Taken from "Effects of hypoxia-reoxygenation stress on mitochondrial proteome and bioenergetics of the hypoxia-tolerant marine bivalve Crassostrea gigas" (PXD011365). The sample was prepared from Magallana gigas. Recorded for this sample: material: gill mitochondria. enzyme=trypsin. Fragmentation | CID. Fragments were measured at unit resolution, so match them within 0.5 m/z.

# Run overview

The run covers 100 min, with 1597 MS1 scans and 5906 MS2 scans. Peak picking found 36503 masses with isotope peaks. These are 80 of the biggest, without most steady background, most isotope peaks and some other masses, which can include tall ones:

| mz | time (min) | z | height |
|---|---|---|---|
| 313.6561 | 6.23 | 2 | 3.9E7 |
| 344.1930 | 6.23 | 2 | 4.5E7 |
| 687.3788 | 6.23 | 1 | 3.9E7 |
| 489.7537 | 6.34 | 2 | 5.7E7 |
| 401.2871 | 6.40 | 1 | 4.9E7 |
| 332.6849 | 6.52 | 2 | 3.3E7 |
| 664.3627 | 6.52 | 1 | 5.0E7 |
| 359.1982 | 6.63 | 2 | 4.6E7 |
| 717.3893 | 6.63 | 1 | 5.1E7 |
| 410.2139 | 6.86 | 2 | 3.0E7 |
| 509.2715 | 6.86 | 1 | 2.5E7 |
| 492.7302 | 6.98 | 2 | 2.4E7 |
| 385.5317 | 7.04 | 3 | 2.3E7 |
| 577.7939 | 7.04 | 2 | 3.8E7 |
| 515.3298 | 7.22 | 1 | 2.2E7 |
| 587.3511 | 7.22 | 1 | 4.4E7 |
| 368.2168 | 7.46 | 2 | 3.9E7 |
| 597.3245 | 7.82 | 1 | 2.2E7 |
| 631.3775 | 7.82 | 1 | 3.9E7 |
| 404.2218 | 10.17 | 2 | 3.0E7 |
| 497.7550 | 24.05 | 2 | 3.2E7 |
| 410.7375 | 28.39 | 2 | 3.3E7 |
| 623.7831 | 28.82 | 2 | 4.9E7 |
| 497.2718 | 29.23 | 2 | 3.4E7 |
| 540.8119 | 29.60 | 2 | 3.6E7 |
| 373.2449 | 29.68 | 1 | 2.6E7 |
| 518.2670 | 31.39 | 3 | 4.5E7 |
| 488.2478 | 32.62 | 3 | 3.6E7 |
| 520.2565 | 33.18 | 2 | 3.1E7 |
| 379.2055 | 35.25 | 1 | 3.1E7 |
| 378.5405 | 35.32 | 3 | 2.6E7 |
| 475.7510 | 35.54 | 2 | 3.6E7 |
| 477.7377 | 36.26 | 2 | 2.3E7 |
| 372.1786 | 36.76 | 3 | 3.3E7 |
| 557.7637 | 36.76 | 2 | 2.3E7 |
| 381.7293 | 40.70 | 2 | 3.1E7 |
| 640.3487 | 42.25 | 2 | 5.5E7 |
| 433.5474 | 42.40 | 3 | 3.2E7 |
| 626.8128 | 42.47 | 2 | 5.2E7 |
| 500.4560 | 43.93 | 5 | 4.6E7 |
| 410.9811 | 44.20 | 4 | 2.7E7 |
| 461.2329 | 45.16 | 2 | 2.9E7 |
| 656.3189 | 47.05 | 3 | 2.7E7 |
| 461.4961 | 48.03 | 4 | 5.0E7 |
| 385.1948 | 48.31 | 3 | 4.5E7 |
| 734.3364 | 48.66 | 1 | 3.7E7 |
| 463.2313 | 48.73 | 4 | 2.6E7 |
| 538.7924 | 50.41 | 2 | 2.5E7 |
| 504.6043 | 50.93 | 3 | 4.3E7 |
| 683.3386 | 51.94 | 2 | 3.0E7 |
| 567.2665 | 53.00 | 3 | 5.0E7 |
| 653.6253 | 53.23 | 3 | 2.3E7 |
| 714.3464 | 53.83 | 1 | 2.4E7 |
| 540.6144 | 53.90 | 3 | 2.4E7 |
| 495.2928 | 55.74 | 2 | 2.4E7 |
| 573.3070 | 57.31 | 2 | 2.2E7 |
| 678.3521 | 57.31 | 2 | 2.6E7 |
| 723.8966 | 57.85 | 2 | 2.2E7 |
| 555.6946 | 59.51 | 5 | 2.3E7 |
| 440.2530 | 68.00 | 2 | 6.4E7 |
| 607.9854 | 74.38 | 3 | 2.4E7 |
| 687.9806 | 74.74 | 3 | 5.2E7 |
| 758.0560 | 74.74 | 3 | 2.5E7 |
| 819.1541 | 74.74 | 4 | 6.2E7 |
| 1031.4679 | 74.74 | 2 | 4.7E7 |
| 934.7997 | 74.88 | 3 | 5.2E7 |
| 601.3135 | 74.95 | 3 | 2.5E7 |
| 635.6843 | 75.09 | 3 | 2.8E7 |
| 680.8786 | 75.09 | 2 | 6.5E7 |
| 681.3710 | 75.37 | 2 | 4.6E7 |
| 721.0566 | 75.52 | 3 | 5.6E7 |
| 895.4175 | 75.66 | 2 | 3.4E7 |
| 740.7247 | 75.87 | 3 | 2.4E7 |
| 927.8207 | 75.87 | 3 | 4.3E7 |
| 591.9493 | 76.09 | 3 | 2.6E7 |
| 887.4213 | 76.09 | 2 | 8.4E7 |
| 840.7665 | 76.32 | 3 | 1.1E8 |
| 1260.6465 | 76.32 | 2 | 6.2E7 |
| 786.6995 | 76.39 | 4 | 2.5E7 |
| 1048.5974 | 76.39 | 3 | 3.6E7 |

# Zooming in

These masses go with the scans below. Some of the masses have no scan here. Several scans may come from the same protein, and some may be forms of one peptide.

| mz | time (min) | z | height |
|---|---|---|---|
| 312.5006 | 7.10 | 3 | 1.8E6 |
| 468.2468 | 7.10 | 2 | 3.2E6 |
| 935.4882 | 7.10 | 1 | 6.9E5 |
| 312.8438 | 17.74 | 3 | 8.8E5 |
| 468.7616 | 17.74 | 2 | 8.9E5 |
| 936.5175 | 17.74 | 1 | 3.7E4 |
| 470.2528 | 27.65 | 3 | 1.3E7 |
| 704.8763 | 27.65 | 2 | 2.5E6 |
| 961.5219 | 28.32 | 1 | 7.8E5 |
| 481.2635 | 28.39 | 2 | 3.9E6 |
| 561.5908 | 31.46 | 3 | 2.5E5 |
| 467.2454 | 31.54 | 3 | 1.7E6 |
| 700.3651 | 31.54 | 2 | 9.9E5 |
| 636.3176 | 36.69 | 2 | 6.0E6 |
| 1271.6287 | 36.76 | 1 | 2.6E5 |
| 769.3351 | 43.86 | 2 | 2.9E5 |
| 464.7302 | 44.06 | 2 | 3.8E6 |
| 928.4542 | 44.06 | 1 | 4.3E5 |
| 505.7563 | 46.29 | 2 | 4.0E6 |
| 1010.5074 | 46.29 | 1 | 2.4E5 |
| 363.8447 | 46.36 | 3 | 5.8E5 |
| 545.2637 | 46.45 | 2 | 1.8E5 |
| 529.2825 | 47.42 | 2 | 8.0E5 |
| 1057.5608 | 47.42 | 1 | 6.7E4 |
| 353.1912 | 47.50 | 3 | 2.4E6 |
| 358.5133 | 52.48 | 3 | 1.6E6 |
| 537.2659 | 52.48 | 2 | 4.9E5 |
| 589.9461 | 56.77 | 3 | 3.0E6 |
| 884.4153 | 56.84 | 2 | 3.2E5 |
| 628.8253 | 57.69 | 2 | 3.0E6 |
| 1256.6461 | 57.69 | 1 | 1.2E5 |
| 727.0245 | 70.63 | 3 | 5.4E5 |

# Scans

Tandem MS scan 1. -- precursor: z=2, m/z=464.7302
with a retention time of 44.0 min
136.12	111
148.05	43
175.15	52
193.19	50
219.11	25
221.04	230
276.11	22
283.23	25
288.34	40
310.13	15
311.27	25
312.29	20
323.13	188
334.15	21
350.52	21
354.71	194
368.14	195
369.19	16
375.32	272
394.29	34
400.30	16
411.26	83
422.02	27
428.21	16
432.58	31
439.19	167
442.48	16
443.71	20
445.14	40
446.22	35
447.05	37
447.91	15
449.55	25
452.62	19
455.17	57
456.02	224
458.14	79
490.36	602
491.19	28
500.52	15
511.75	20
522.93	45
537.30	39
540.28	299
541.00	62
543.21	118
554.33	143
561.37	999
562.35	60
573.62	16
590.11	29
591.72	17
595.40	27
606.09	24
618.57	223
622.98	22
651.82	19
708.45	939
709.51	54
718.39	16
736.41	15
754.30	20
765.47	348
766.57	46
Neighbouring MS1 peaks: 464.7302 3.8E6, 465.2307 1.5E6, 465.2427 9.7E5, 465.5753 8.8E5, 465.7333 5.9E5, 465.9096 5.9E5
Ions assigned: 175.15 y1 +R, 288.34 y2 +I, 375.32 y3 +S, 490.36 y4 +D, 561.37 y5 +A, 708.45 y6 +F, 354.71 y6^2, 765.47 y7 +G, 221.04 b2 +YG, 368.14 b3 +F, 439.19 b4 +A, 554.33 b5 +D, 736.41 b7-H2O, 193.19 a2, 411.26 a4, 456.02 prec-H2O^2, 369.19 b3 M+1, 491.19 y4 M+1, 562.35 y5 M+1, 709.51 y6 M+1, 766.57 y7 M+1
Assignment: YGFADSIR
Estimated confidence: 99%
Source protein: Uncharacterized protein (A0A8W8KRI6, Magallana gigas)

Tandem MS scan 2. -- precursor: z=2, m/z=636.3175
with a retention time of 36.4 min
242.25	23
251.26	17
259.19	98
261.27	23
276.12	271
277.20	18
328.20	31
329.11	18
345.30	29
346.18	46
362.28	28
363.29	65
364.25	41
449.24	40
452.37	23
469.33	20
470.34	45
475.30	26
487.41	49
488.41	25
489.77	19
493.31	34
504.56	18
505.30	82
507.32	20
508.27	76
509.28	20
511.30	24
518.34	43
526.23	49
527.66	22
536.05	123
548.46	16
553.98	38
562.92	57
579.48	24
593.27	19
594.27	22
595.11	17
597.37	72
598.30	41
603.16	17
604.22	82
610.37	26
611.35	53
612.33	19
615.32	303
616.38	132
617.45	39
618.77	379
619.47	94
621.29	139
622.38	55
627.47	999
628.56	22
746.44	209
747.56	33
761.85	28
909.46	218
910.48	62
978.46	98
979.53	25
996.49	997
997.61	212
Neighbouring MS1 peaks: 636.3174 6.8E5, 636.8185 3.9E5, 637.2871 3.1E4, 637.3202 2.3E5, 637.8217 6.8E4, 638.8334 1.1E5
Ions assigned: 261.27 y2 +NK, 362.28 y3 +T, 449.24 y4 +S, 746.44 y7 +IPS, 909.46 y8 +Y, 996.49 y9 +S, 562.92 y10^2 +Q, 276.12 b2 +FQ, 363.29 b3 +S, 526.23 b4 +Y, 910.48 b8, 518.34 y5-H2O, 615.32 y6-H2O, 978.46 y9-H2O, 259.19 b2-NH3, 346.18 b3-NH3, 508.27 b4-H2O, 621.29 b5-H2O, 611.35 a5, 627.47 prec-H2O^2, 616.38 y6-H2O M+1, 747.56 y7 M+1, 997.61 y9 M+1
Assignment: FQSYIPSSTNK
Estimated confidence: 99%
Source protein: Uncharacterized protein (A0A8W8KRI6, Magallana gigas)

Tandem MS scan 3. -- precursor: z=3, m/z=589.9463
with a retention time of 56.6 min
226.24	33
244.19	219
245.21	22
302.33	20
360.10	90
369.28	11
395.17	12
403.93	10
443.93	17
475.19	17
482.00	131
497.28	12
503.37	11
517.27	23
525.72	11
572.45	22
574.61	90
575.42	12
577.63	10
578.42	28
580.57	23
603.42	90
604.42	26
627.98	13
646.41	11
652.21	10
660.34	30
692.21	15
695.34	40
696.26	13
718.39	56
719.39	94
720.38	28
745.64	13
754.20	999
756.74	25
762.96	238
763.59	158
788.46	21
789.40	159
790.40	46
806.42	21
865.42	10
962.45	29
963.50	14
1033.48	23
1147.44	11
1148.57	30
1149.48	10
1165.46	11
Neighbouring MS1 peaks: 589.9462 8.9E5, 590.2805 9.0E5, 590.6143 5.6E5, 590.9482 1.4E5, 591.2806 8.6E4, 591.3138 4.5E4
Ions assigned: 244.19 y2 +PK, 603.42 y5 +PFD, 302.33 y5^2, 718.39 y6 +D, 360.10 y6^2, 865.42 y7 +F, 962.45 y8 +P, 482.00 y8^2, 756.74 y12^2, 806.42 b6, 762.96 b12^2, 226.24 y2-H2O, 660.34 b5-NH3, 788.46 b6-H2O, 789.40 b6-NH3, 1033.48 b8-NH3, 1148.57 b9-NH3, 574.61 b9-H2O^2, 754.20 b12-H2O^2, 604.42 y5 M+1, 790.40 b6-NH3 M+1, 963.50 y8 M+1, 1149.48 b9-NH3 M+1
Assignment: QQEKYEPFDPFDPK
Estimated confidence: 99%
Source protein: Uncharacterized protein (A0A8W8KRI6, Magallana gigas)

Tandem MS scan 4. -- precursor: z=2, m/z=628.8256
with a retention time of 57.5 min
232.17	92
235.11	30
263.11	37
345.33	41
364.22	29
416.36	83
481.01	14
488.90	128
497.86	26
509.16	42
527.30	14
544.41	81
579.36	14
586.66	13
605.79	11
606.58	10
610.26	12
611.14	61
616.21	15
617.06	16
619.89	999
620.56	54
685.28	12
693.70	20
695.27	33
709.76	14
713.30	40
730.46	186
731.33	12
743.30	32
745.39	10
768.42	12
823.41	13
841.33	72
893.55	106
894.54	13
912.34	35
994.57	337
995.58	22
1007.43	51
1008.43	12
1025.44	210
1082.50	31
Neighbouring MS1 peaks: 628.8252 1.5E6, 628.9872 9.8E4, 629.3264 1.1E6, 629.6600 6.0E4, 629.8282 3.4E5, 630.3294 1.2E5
Ions assigned: 232.17 y2 +GR, 345.33 y3 +L, 416.36 y4 +A, 544.41 y5 +Q, 730.46 y6 +W, 893.55 y7 +Y, 994.57 y8 +T, 497.86 y8^2, 263.11 b2 +VY, 364.22 b3 +T, 713.30 b5 +YW, 841.33 b6 +Q, 912.34 b7 +A, 1025.44 b8 +L, 1082.50 b9 +G, 488.90 y8-H2O^2, 509.16 b4-H2O, 695.27 b5-H2O, 1007.43 b8-H2O, 235.11 a2, 619.89 prec-H2O^2, 731.33 y6 M+1, 995.58 y8 M+1
Assignment: VYTYWQALGR
Estimated confidence: 99%
Source protein: Uncharacterized protein (A0A8W8KRI6, Magallana gigas)

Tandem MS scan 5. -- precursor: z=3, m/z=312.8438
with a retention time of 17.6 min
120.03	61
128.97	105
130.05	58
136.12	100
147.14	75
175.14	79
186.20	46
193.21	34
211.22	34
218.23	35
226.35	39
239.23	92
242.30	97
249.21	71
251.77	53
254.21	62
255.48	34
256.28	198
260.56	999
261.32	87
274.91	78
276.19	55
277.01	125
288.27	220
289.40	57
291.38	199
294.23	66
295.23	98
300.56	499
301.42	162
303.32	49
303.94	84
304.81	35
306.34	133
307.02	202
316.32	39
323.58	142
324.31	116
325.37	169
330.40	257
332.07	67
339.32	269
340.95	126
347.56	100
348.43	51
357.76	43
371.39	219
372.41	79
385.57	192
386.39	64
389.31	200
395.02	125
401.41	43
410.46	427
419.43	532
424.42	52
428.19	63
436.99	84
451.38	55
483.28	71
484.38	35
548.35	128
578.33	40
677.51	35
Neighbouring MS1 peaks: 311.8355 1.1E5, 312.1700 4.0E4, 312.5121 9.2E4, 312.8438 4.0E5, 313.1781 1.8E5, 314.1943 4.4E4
Ions assigned: 147.14 y1 +K, 389.31 y3 +EL, 277.01 y4^2 +Y, 419.43 y6^2 +RE, 256.28 b2 +VR, 128.97 b2^2, 193.21 b3^2 +E, 548.35 b4 +Y, 677.51 b5 +E, 339.32 b5^2, 242.30 y2-H2O, 410.46 y6-H2O^2, 239.23 b2-NH3, 330.40 b5-H2O^2, 307.02 prec-H2O^3, 136.12 Y immonium
Assignment: VREYELK
Estimated confidence: 99%
Source protein: 60S ribosomal protein L11 (A0A8W8NAA1, Magallana gigas)

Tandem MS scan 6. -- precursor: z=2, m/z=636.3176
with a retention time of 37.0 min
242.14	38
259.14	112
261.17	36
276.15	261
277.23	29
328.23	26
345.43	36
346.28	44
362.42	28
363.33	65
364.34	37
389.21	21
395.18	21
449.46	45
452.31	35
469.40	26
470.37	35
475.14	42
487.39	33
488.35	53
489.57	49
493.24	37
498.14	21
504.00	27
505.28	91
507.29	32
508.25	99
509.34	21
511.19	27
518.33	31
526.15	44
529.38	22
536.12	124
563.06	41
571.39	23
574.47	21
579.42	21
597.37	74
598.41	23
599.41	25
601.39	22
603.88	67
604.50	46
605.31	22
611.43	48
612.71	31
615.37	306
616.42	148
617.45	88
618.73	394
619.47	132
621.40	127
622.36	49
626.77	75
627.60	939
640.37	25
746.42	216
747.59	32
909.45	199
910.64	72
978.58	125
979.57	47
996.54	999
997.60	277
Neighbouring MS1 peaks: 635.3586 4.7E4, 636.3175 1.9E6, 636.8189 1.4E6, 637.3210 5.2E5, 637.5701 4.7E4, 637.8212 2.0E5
Same precursor as scan 2. Shared peaks include that scan's b2, b3, b4, y2, y7, y8 and y9.
Ions assigned: 261.17 y2 +NK, 536.12 y5 +SST, 746.42 y7 +IP, 909.45 y8 +Y, 996.54 y9 +S, 276.15 b2 +FQ, 363.33 b3 +S, 526.15 b4 +Y, 518.33 y5-H2O, 615.37 y6-H2O, 978.58 y9-H2O, 259.14 b2-NH3, 508.25 b4-H2O, 621.40 b5-H2O, 627.60 prec-H2O^2, 616.42 y6-H2O M+1, 747.59 y7 M+1, 910.64 y8 M+1, 997.60 y9 M+1
Assignment: FQSYIPSSTNK
Estimated confidence: 99%
Source protein: Uncharacterized protein (A0A8W8KRI6, Magallana gigas)

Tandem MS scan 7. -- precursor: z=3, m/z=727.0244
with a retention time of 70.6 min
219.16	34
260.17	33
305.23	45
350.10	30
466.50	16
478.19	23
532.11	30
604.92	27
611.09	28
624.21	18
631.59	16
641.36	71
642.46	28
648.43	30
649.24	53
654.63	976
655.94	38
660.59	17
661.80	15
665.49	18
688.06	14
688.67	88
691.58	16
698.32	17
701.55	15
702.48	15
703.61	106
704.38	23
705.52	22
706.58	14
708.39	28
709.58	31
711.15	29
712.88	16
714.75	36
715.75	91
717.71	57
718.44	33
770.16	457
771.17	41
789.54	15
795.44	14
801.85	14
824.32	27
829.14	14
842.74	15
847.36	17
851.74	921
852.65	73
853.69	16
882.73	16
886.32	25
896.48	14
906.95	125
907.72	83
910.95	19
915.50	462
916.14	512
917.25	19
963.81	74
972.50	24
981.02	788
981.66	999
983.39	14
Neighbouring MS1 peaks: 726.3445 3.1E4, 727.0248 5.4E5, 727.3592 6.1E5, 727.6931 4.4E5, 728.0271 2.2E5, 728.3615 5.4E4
Ions assigned: 688.67 y13^2, 770.16 y14^2 +Y, 851.74 y15^2 +Y, 915.50 y16^2 +Q, 981.02 y17^2 +M, 654.63 y17^3, 703.61 y18^3 +F, 219.16 b2 +AF, 350.10 b3 +M, 478.19 b4 +Q, 641.36 b5 +Y, 824.32 b14^2, 906.95 y16-NH3^2 or y16-H2O^2
Assignment: AFMQYYDVVMGVN(+0.98)KGNLTK
Estimated confidence: 75%
Runners-up: AFMQYYDVVMGVNKGN(+0.98)LTK (confidence 15%)
The fragments leave the site open.
Source protein: Carboxymuconolactone decarboxylase-like domain-containing protein (A0A8W8ITX1, Magallana gigas)

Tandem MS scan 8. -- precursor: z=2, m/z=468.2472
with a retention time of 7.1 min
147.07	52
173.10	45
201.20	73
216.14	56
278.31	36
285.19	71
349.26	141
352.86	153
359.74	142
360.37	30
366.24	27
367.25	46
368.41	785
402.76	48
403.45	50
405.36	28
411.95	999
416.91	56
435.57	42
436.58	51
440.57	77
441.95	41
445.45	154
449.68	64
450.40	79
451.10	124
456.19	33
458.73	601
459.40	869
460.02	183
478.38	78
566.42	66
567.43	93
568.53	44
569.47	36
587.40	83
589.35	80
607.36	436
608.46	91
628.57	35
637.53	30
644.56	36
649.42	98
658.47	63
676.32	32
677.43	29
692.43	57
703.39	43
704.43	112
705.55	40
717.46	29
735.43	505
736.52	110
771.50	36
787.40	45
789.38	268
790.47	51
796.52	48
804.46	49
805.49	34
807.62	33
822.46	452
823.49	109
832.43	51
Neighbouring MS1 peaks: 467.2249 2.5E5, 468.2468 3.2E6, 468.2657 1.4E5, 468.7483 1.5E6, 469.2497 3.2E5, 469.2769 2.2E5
Ions assigned: 278.31 y2 +MK, 349.26 y3 +A, 478.38 y4 +E, 607.36 y5 +E, 735.43 y6 +K, 368.41 y6^2, 822.46 y7 +S, 411.95 y7^2, 201.20 b2 +IS, 587.40 b5 +KEE, 658.47 b6 +A, 789.38 b7 +M, 589.35 y5-H2O, 717.46 y6-H2O, 804.46 y7-H2O, 771.50 b7-H2O, 459.40 prec-H2O^2, 608.46 y5 M+1, 736.52 y6 M+1, 790.47 b7 M+1, 823.49 y7 M+1
Assignment: ISKEEAMK
Estimated confidence: 99%
Source protein: 60S ribosomal protein L11 (A0A8W8NAA1, Magallana gigas)

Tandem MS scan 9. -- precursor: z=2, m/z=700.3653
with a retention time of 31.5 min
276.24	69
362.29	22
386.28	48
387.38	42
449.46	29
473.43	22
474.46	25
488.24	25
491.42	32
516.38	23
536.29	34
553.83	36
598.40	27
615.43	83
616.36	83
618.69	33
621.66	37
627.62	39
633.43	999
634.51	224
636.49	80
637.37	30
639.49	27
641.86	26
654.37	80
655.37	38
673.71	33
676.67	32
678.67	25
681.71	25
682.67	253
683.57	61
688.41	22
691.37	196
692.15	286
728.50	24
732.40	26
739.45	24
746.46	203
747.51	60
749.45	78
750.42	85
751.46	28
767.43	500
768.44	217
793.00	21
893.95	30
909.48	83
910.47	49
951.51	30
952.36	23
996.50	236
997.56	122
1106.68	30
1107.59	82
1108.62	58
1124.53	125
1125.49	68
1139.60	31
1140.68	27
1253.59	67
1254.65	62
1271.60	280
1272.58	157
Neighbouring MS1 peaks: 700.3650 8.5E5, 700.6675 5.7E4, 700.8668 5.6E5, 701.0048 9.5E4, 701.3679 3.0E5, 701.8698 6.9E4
Relative to scan 6, the neutral mass is about 128.10 Da heavier. Shared peaks include that scan's y5, y7, y8 and y9. Shifted by that mass: scan 6's b3 to 491.42 (b4 here), b4 to 654.37 (b5 here).
Ions assigned: 362.29 y3 +TNK, 536.29 y5 +SS, 633.43 y6 +P, 746.46 y7 +I, 909.48 y8 +Y, 996.50 y9 +S, 1124.53 y10 +Q, 1271.60 y11 +F, 276.24 b2 +KF, 491.42 b4 +QS, 654.37 b5 +Y, 767.43 b6 +I, 951.51 b8 +PS, 1139.60 b10 +ST, 616.36 y6-NH3, 728.50 y7-H2O, 1107.59 y10-NH3, 386.28 b3-H2O, 749.45 b6-H2O, 750.42 b6-NH3, 739.45 a6, 691.37 prec-H2O^2, 692.15 prec-NH3^2, 634.51 y6 M+1, 655.37 b5 M+1, 747.51 y7 M+1, 751.46 b6-NH3 M+1, 768.44 b6 M+1, 910.47 y8 M+1, 952.36 b8 M+1, 997.56 y9 M+1, 1108.62 y10-NH3 M+1, 1125.49 y10 M+1, 1140.68 b10 M+1, 1272.58 y11 M+1
Assignment: KFQSYIPSSTNK
Estimated confidence: 99%
Source protein: Uncharacterized protein (A0A8W8KRI6, Magallana gigas)

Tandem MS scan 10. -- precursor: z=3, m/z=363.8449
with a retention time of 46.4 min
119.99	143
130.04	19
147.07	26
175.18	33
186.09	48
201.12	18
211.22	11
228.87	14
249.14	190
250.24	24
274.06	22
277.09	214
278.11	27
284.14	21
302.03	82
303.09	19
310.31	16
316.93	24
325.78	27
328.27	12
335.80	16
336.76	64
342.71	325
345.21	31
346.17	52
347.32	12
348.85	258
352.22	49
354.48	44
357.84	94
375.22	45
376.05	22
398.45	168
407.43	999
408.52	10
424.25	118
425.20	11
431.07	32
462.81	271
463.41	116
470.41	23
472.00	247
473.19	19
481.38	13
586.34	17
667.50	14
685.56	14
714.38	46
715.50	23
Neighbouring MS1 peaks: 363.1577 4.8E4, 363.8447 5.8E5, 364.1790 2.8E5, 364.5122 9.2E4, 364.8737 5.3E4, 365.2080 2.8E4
Ions assigned: 147.07 y1 +K, 284.14 y2 +H, 470.41 y3 +W, 714.38 y5 +PM(+15.99), 357.84 y5^2, 407.43 y6^2 +V, 472.00 y7^2 +E, 277.09 b2 +FE, 462.81 y7-H2O^2, 249.14 a2, 463.41 b7-H2O^2 or y7-NH3^2, 119.99 F immonium, 715.50 y5 M+1
Assignment: FEVPM(+15.99)WHK
Estimated confidence: 99%
Source protein: Uncharacterized protein (A0A8W8KRI6, Magallana gigas)

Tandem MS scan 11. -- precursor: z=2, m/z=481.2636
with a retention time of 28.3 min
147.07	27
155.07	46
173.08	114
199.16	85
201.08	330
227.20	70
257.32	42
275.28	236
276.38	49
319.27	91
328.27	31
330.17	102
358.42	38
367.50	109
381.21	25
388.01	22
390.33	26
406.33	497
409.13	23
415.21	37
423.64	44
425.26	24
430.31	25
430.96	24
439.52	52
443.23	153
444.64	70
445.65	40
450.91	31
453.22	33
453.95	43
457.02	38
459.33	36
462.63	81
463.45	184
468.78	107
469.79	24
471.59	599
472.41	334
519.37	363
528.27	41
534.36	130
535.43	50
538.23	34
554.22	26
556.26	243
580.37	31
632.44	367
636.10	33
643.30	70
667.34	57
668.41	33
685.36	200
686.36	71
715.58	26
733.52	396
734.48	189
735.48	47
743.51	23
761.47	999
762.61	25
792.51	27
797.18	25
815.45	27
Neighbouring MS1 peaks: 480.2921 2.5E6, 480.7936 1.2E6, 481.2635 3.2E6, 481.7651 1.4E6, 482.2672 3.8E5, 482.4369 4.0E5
Ions assigned: 147.07 y1 +K, 319.27 y3 +TA, 406.33 y4 +S, 519.37 y5 +L, 632.44 y6 +L, 761.47 y7 +E, 201.08 b2 +AE, 330.17 b3 +E, 443.23 b4 +L, 556.26 b5 +L, 643.30 b6 +S, 815.45 b8 +TA, 743.51 y7-H2O, 425.26 b4-H2O, 538.23 b5-H2O, 173.08 a2, 415.21 a4, 762.61 y7 M+1
Assignment: AEELLSTAK
Estimated confidence: 99%
Source protein: Cytochrome c oxidase subunit 6B1 (CGI_10012919, K1REQ4, Magallana gigas)

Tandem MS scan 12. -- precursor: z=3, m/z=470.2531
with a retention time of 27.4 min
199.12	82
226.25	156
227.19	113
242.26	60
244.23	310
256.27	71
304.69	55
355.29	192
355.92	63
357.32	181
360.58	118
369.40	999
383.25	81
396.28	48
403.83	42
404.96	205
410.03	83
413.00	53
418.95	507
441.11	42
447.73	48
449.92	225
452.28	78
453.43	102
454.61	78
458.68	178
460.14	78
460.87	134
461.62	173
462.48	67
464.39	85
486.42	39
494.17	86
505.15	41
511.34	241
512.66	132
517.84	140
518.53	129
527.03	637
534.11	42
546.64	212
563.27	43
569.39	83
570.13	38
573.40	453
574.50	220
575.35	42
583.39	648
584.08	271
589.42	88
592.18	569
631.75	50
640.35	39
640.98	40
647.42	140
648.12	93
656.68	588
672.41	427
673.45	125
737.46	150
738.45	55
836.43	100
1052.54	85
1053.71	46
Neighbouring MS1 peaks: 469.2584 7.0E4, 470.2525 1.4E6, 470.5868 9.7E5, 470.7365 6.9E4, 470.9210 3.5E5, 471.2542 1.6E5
Ions assigned: 244.23 y2 +PK, 357.32 y3 +I, 486.42 y4 +E, 573.40 y5 +S, 672.41 y6 +V, 449.92 y8^2 +PE, 592.18 y10^2 +RQ, 656.68 y11^2 +E, 383.25 b3 +PER, 511.34 b4 +Q, 256.27 b4^2, 304.69 b5^2 +P, 737.46 b6 +E, 369.40 b6^2, 836.43 b7 +V, 418.95 b7^2, 1052.54 b9 +SE, 527.03 b9^2, 583.39 b10^2 +I, 226.25 y2-H2O, 647.42 y11-H2O^2, 453.43 b8-H2O^2, 517.84 b9-H2O^2, 199.12 a2, 355.29 a3, 464.39 prec-H2O^3, 574.50 y5 M+1, 673.45 y6 M+1, 738.45 b6 M+1, 1053.71 b9 M+1
Assignment: PERQPEVSEIPK
Estimated confidence: 99%
Source protein: Uncharacterized protein (A0A8W8KRI6, Magallana gigas)

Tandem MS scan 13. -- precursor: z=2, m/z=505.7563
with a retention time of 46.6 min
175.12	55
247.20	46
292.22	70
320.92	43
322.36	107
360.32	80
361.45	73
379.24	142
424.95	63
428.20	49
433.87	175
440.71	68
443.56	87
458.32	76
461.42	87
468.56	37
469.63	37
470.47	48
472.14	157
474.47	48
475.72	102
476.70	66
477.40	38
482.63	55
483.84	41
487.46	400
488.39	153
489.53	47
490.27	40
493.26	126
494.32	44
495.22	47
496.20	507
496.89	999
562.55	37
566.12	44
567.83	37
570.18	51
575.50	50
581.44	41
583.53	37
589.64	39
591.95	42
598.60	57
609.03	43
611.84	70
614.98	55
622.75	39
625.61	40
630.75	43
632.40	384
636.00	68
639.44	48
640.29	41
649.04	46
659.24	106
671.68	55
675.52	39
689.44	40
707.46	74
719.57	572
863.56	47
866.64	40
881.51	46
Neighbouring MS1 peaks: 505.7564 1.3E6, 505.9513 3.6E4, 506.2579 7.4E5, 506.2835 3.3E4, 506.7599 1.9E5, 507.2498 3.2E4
Ions assigned: 175.12 y1 +R, 322.36 y2 +F, 632.40 y5 +PNV, 719.57 y6 +S, 866.64 y7 +F, 433.87 y7^2, 292.22 b3 +SGF, 379.24 b4 +S, 689.44 b7 +PNV, 458.32 b5-H2O, 496.89 prec-H2O^2
Assignment: SGFSPNVFR
Estimated confidence: 99%
Source protein: Carboxymuconolactone decarboxylase-like domain-containing protein (A0A8W8ITX1, Magallana gigas)

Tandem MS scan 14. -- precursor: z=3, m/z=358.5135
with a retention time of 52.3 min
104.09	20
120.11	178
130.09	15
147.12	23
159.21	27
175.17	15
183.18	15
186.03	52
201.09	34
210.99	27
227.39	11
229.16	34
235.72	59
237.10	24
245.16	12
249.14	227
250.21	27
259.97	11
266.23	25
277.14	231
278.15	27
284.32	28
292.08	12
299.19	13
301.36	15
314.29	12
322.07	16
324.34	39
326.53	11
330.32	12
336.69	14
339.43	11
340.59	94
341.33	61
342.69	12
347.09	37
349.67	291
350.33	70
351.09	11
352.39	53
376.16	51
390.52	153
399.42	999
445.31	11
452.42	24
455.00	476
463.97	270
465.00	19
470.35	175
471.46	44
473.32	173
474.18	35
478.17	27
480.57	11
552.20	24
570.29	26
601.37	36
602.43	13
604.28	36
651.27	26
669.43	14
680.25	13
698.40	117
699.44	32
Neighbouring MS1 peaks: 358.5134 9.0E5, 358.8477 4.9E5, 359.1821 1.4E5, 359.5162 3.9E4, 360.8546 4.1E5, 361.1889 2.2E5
Compared with scan 10, this peptide measures about 15.99 Da lighter. Recurring here: that scan's b2, y1, y2 and y3. Shifted by that mass, divided by the ion's charge: scan 10's y5 to 698.40, y5^2 to 349.67, y6^2 to 399.42, y7^2 to 463.97.
Ions assigned: 147.12 y1 +K, 284.32 y2 +H, 470.35 y3 +W, 235.72 y3^2, 601.37 y4 +M, 698.40 y5 +P, 349.67 y5^2, 399.42 y6^2 +V, 463.97 y7^2 +E, 277.14 b2 +FE, 376.16 b3 +V, 473.32 b4 +P, 604.28 b5 +M, 266.23 y2-H2O, 249.14 a2, 104.09 M immonium, 120.11 F immonium, 159.21 W immonium, 471.46 y3 M+1, 474.18 b4 M+1, 602.43 y4 M+1, 699.44 y5 M+1
Assignment: FEVPMWHK
Estimated confidence: 99%
Source protein: Uncharacterized protein (A0A8W8KRI6, Magallana gigas)

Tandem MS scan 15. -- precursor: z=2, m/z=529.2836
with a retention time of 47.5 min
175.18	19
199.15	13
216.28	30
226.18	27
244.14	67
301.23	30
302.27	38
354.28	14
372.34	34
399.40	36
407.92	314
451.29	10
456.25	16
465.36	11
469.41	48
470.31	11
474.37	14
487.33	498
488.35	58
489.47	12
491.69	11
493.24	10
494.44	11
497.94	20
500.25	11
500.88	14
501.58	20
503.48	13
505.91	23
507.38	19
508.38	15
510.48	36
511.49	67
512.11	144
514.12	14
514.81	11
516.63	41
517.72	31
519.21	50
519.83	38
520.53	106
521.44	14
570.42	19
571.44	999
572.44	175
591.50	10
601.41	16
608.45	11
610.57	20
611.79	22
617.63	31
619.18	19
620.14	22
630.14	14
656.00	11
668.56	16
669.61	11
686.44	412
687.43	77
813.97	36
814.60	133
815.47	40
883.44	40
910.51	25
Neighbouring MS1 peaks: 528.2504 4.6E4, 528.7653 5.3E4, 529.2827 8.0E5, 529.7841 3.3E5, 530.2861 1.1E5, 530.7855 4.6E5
Ions assigned: 571.44 y4, 686.44 y5 +D, 814.60 y6 +K, 407.92 y6^2, 244.14 b2 +GW, 372.34 b3 +K, 487.33 b4 +D, 883.44 b7 +PWI, 226.18 b2-H2O, 469.41 b4-H2O, 216.28 a2, 520.53 prec-H2O^2, 488.35 b4 M+1, 572.44 y4 M+1, 687.43 y5 M+1, 815.47 y6 M+1
Assignment: GWKDPWIR
Estimated confidence: 99%
Source protein: Uncharacterized protein (A0A8W8KRI6, Magallana gigas)

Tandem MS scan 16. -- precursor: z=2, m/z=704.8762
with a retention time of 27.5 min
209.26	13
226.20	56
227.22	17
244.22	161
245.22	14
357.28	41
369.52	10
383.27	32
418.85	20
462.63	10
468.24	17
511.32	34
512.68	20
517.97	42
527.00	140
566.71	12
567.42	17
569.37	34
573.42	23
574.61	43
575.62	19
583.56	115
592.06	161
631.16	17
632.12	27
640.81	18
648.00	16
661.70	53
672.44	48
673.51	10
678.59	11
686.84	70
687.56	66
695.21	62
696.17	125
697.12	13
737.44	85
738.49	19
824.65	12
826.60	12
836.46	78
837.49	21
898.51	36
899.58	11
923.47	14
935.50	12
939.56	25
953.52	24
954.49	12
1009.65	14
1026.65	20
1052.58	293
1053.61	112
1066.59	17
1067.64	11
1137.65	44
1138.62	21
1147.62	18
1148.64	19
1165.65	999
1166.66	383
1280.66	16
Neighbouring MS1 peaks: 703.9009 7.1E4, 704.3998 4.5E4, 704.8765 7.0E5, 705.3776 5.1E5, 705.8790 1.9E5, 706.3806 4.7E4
Same neutral mass as scan 12, at another charge and at about the same time. Shared peaks include that scan's b7, b9, b9^2, y2, y3, y5, y6 and y10^2.
Ions assigned: 244.22 y2 +PK, 357.28 y3 +I, 573.42 y5 +SE, 672.44 y6 +V, 898.51 y8 +PE, 1026.65 y9 +Q, 592.06 y10^2 +R, 383.27 b3 +PER, 511.32 b4 +Q, 737.44 b6 +PE, 836.46 b7 +V, 923.47 b8 +S, 1052.58 b9 +E, 527.00 b9^2, 1165.65 b10 +I, 226.20 y2-H2O, 1137.65 a10, 696.17 prec-H2O^2, 673.51 y6 M+1, 738.49 b6 M+1, 837.49 b7 M+1, 899.58 y8 M+1, 1053.61 b9 M+1, 1166.66 b10 M+1
Assignment: PERQPEVSEIPK
Estimated confidence: 99%
Source protein: Uncharacterized protein (A0A8W8KRI6, Magallana gigas)

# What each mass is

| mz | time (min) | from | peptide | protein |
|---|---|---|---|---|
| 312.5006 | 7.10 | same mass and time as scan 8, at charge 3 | ISKEEAMK | 60S ribosomal protein L11 (A0A8W8NAA1) |
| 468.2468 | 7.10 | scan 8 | ISKEEAMK | 60S ribosomal protein L11 (A0A8W8NAA1) |
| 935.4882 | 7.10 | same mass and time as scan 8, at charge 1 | ISKEEAMK | 60S ribosomal protein L11 (A0A8W8NAA1) |
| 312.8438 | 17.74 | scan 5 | VREYELK | 60S ribosomal protein L11 (A0A8W8NAA1) |
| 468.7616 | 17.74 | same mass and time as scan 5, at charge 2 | VREYELK | 60S ribosomal protein L11 (A0A8W8NAA1) |
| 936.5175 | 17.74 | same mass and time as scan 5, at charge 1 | VREYELK | 60S ribosomal protein L11 (A0A8W8NAA1) |
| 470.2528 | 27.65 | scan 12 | PERQPEVSEIPK | Uncharacterized protein (A0A8W8KRI6) |
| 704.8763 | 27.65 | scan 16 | PERQPEVSEIPK | Uncharacterized protein (A0A8W8KRI6) |
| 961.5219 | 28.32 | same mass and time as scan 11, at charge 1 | AEELLSTAK | Cytochrome c oxidase subunit 6B1 (K1REQ4) |
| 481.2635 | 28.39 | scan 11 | AEELLSTAK | Cytochrome c oxidase subunit 6B1 (K1REQ4) |
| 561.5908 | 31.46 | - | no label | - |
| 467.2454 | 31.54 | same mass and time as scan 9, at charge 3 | KFQSYIPSSTNK | Uncharacterized protein (A0A8W8KRI6) |
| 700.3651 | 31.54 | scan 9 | KFQSYIPSSTNK | Uncharacterized protein (A0A8W8KRI6) |
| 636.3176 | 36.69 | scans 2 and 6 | FQSYIPSSTNK | Uncharacterized protein (A0A8W8KRI6) |
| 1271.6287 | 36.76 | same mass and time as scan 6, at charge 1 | FQSYIPSSTNK | Uncharacterized protein (A0A8W8KRI6) |
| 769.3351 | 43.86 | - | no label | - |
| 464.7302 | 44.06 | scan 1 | YGFADSIR | Uncharacterized protein (A0A8W8KRI6) |
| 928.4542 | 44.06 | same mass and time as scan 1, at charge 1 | YGFADSIR | Uncharacterized protein (A0A8W8KRI6) |
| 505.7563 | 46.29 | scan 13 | SGFSPNVFR | Carboxymuconolactone decarboxylase-like domain-containing protein (A0A8W8ITX1) |
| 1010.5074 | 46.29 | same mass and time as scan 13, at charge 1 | SGFSPNVFR | Carboxymuconolactone decarboxylase-like domain-containing protein (A0A8W8ITX1) |
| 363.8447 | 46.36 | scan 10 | FEVPM(+15.99)WHK | Uncharacterized protein (A0A8W8KRI6) |
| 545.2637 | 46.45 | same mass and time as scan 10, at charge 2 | FEVPM(+15.99)WHK | Uncharacterized protein (A0A8W8KRI6) |
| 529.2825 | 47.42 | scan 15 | GWKDPWIR | Uncharacterized protein (A0A8W8KRI6) |
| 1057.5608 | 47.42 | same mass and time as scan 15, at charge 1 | GWKDPWIR | Uncharacterized protein (A0A8W8KRI6) |
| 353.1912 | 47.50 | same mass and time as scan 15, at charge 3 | GWKDPWIR | Uncharacterized protein (A0A8W8KRI6) |
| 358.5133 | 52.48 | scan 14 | FEVPMWHK | Uncharacterized protein (A0A8W8KRI6) |
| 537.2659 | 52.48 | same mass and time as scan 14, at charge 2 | FEVPMWHK | Uncharacterized protein (A0A8W8KRI6) |
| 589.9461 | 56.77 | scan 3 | QQEKYEPFDPFDPK | Uncharacterized protein (A0A8W8KRI6) |
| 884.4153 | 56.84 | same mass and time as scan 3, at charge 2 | QQEKYEPFDPFDPK | Uncharacterized protein (A0A8W8KRI6) |
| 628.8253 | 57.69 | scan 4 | VYTYWQALGR | Uncharacterized protein (A0A8W8KRI6) |
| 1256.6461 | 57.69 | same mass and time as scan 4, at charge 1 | VYTYWQALGR | Uncharacterized protein (A0A8W8KRI6) |
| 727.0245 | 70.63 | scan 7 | AFMQYYDVVMGVN(+0.98)KGNLTK (site uncertain) | Carboxymuconolactone decarboxylase-like domain-containing protein (A0A8W8ITX1) |

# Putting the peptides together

- Scans 1, 2, 3, 4, 6, 9, 10, 12, 14, 15 and 16: 8 peptides of Uncharacterized protein (A0A8W8KRI6, Magallana gigas). These scans cover residues 3-14, 18-29, 48-55, 64-77, 99-114 and 120-129 of its 170 residues.
- Scans 5 and 8: 2 peptides of 60S ribosomal protein L11 (A0A8W8NAA1, Magallana gigas). These scans cover residues 94-100 and 162-169 of its 191 residues.
- Scans 7 and 13: 2 peptides of Carboxymuconolactone decarboxylase-like domain-containing protein (A0A8W8ITX1, Magallana gigas). These scans cover residues 61-69 and 80-98 of its 223 residues.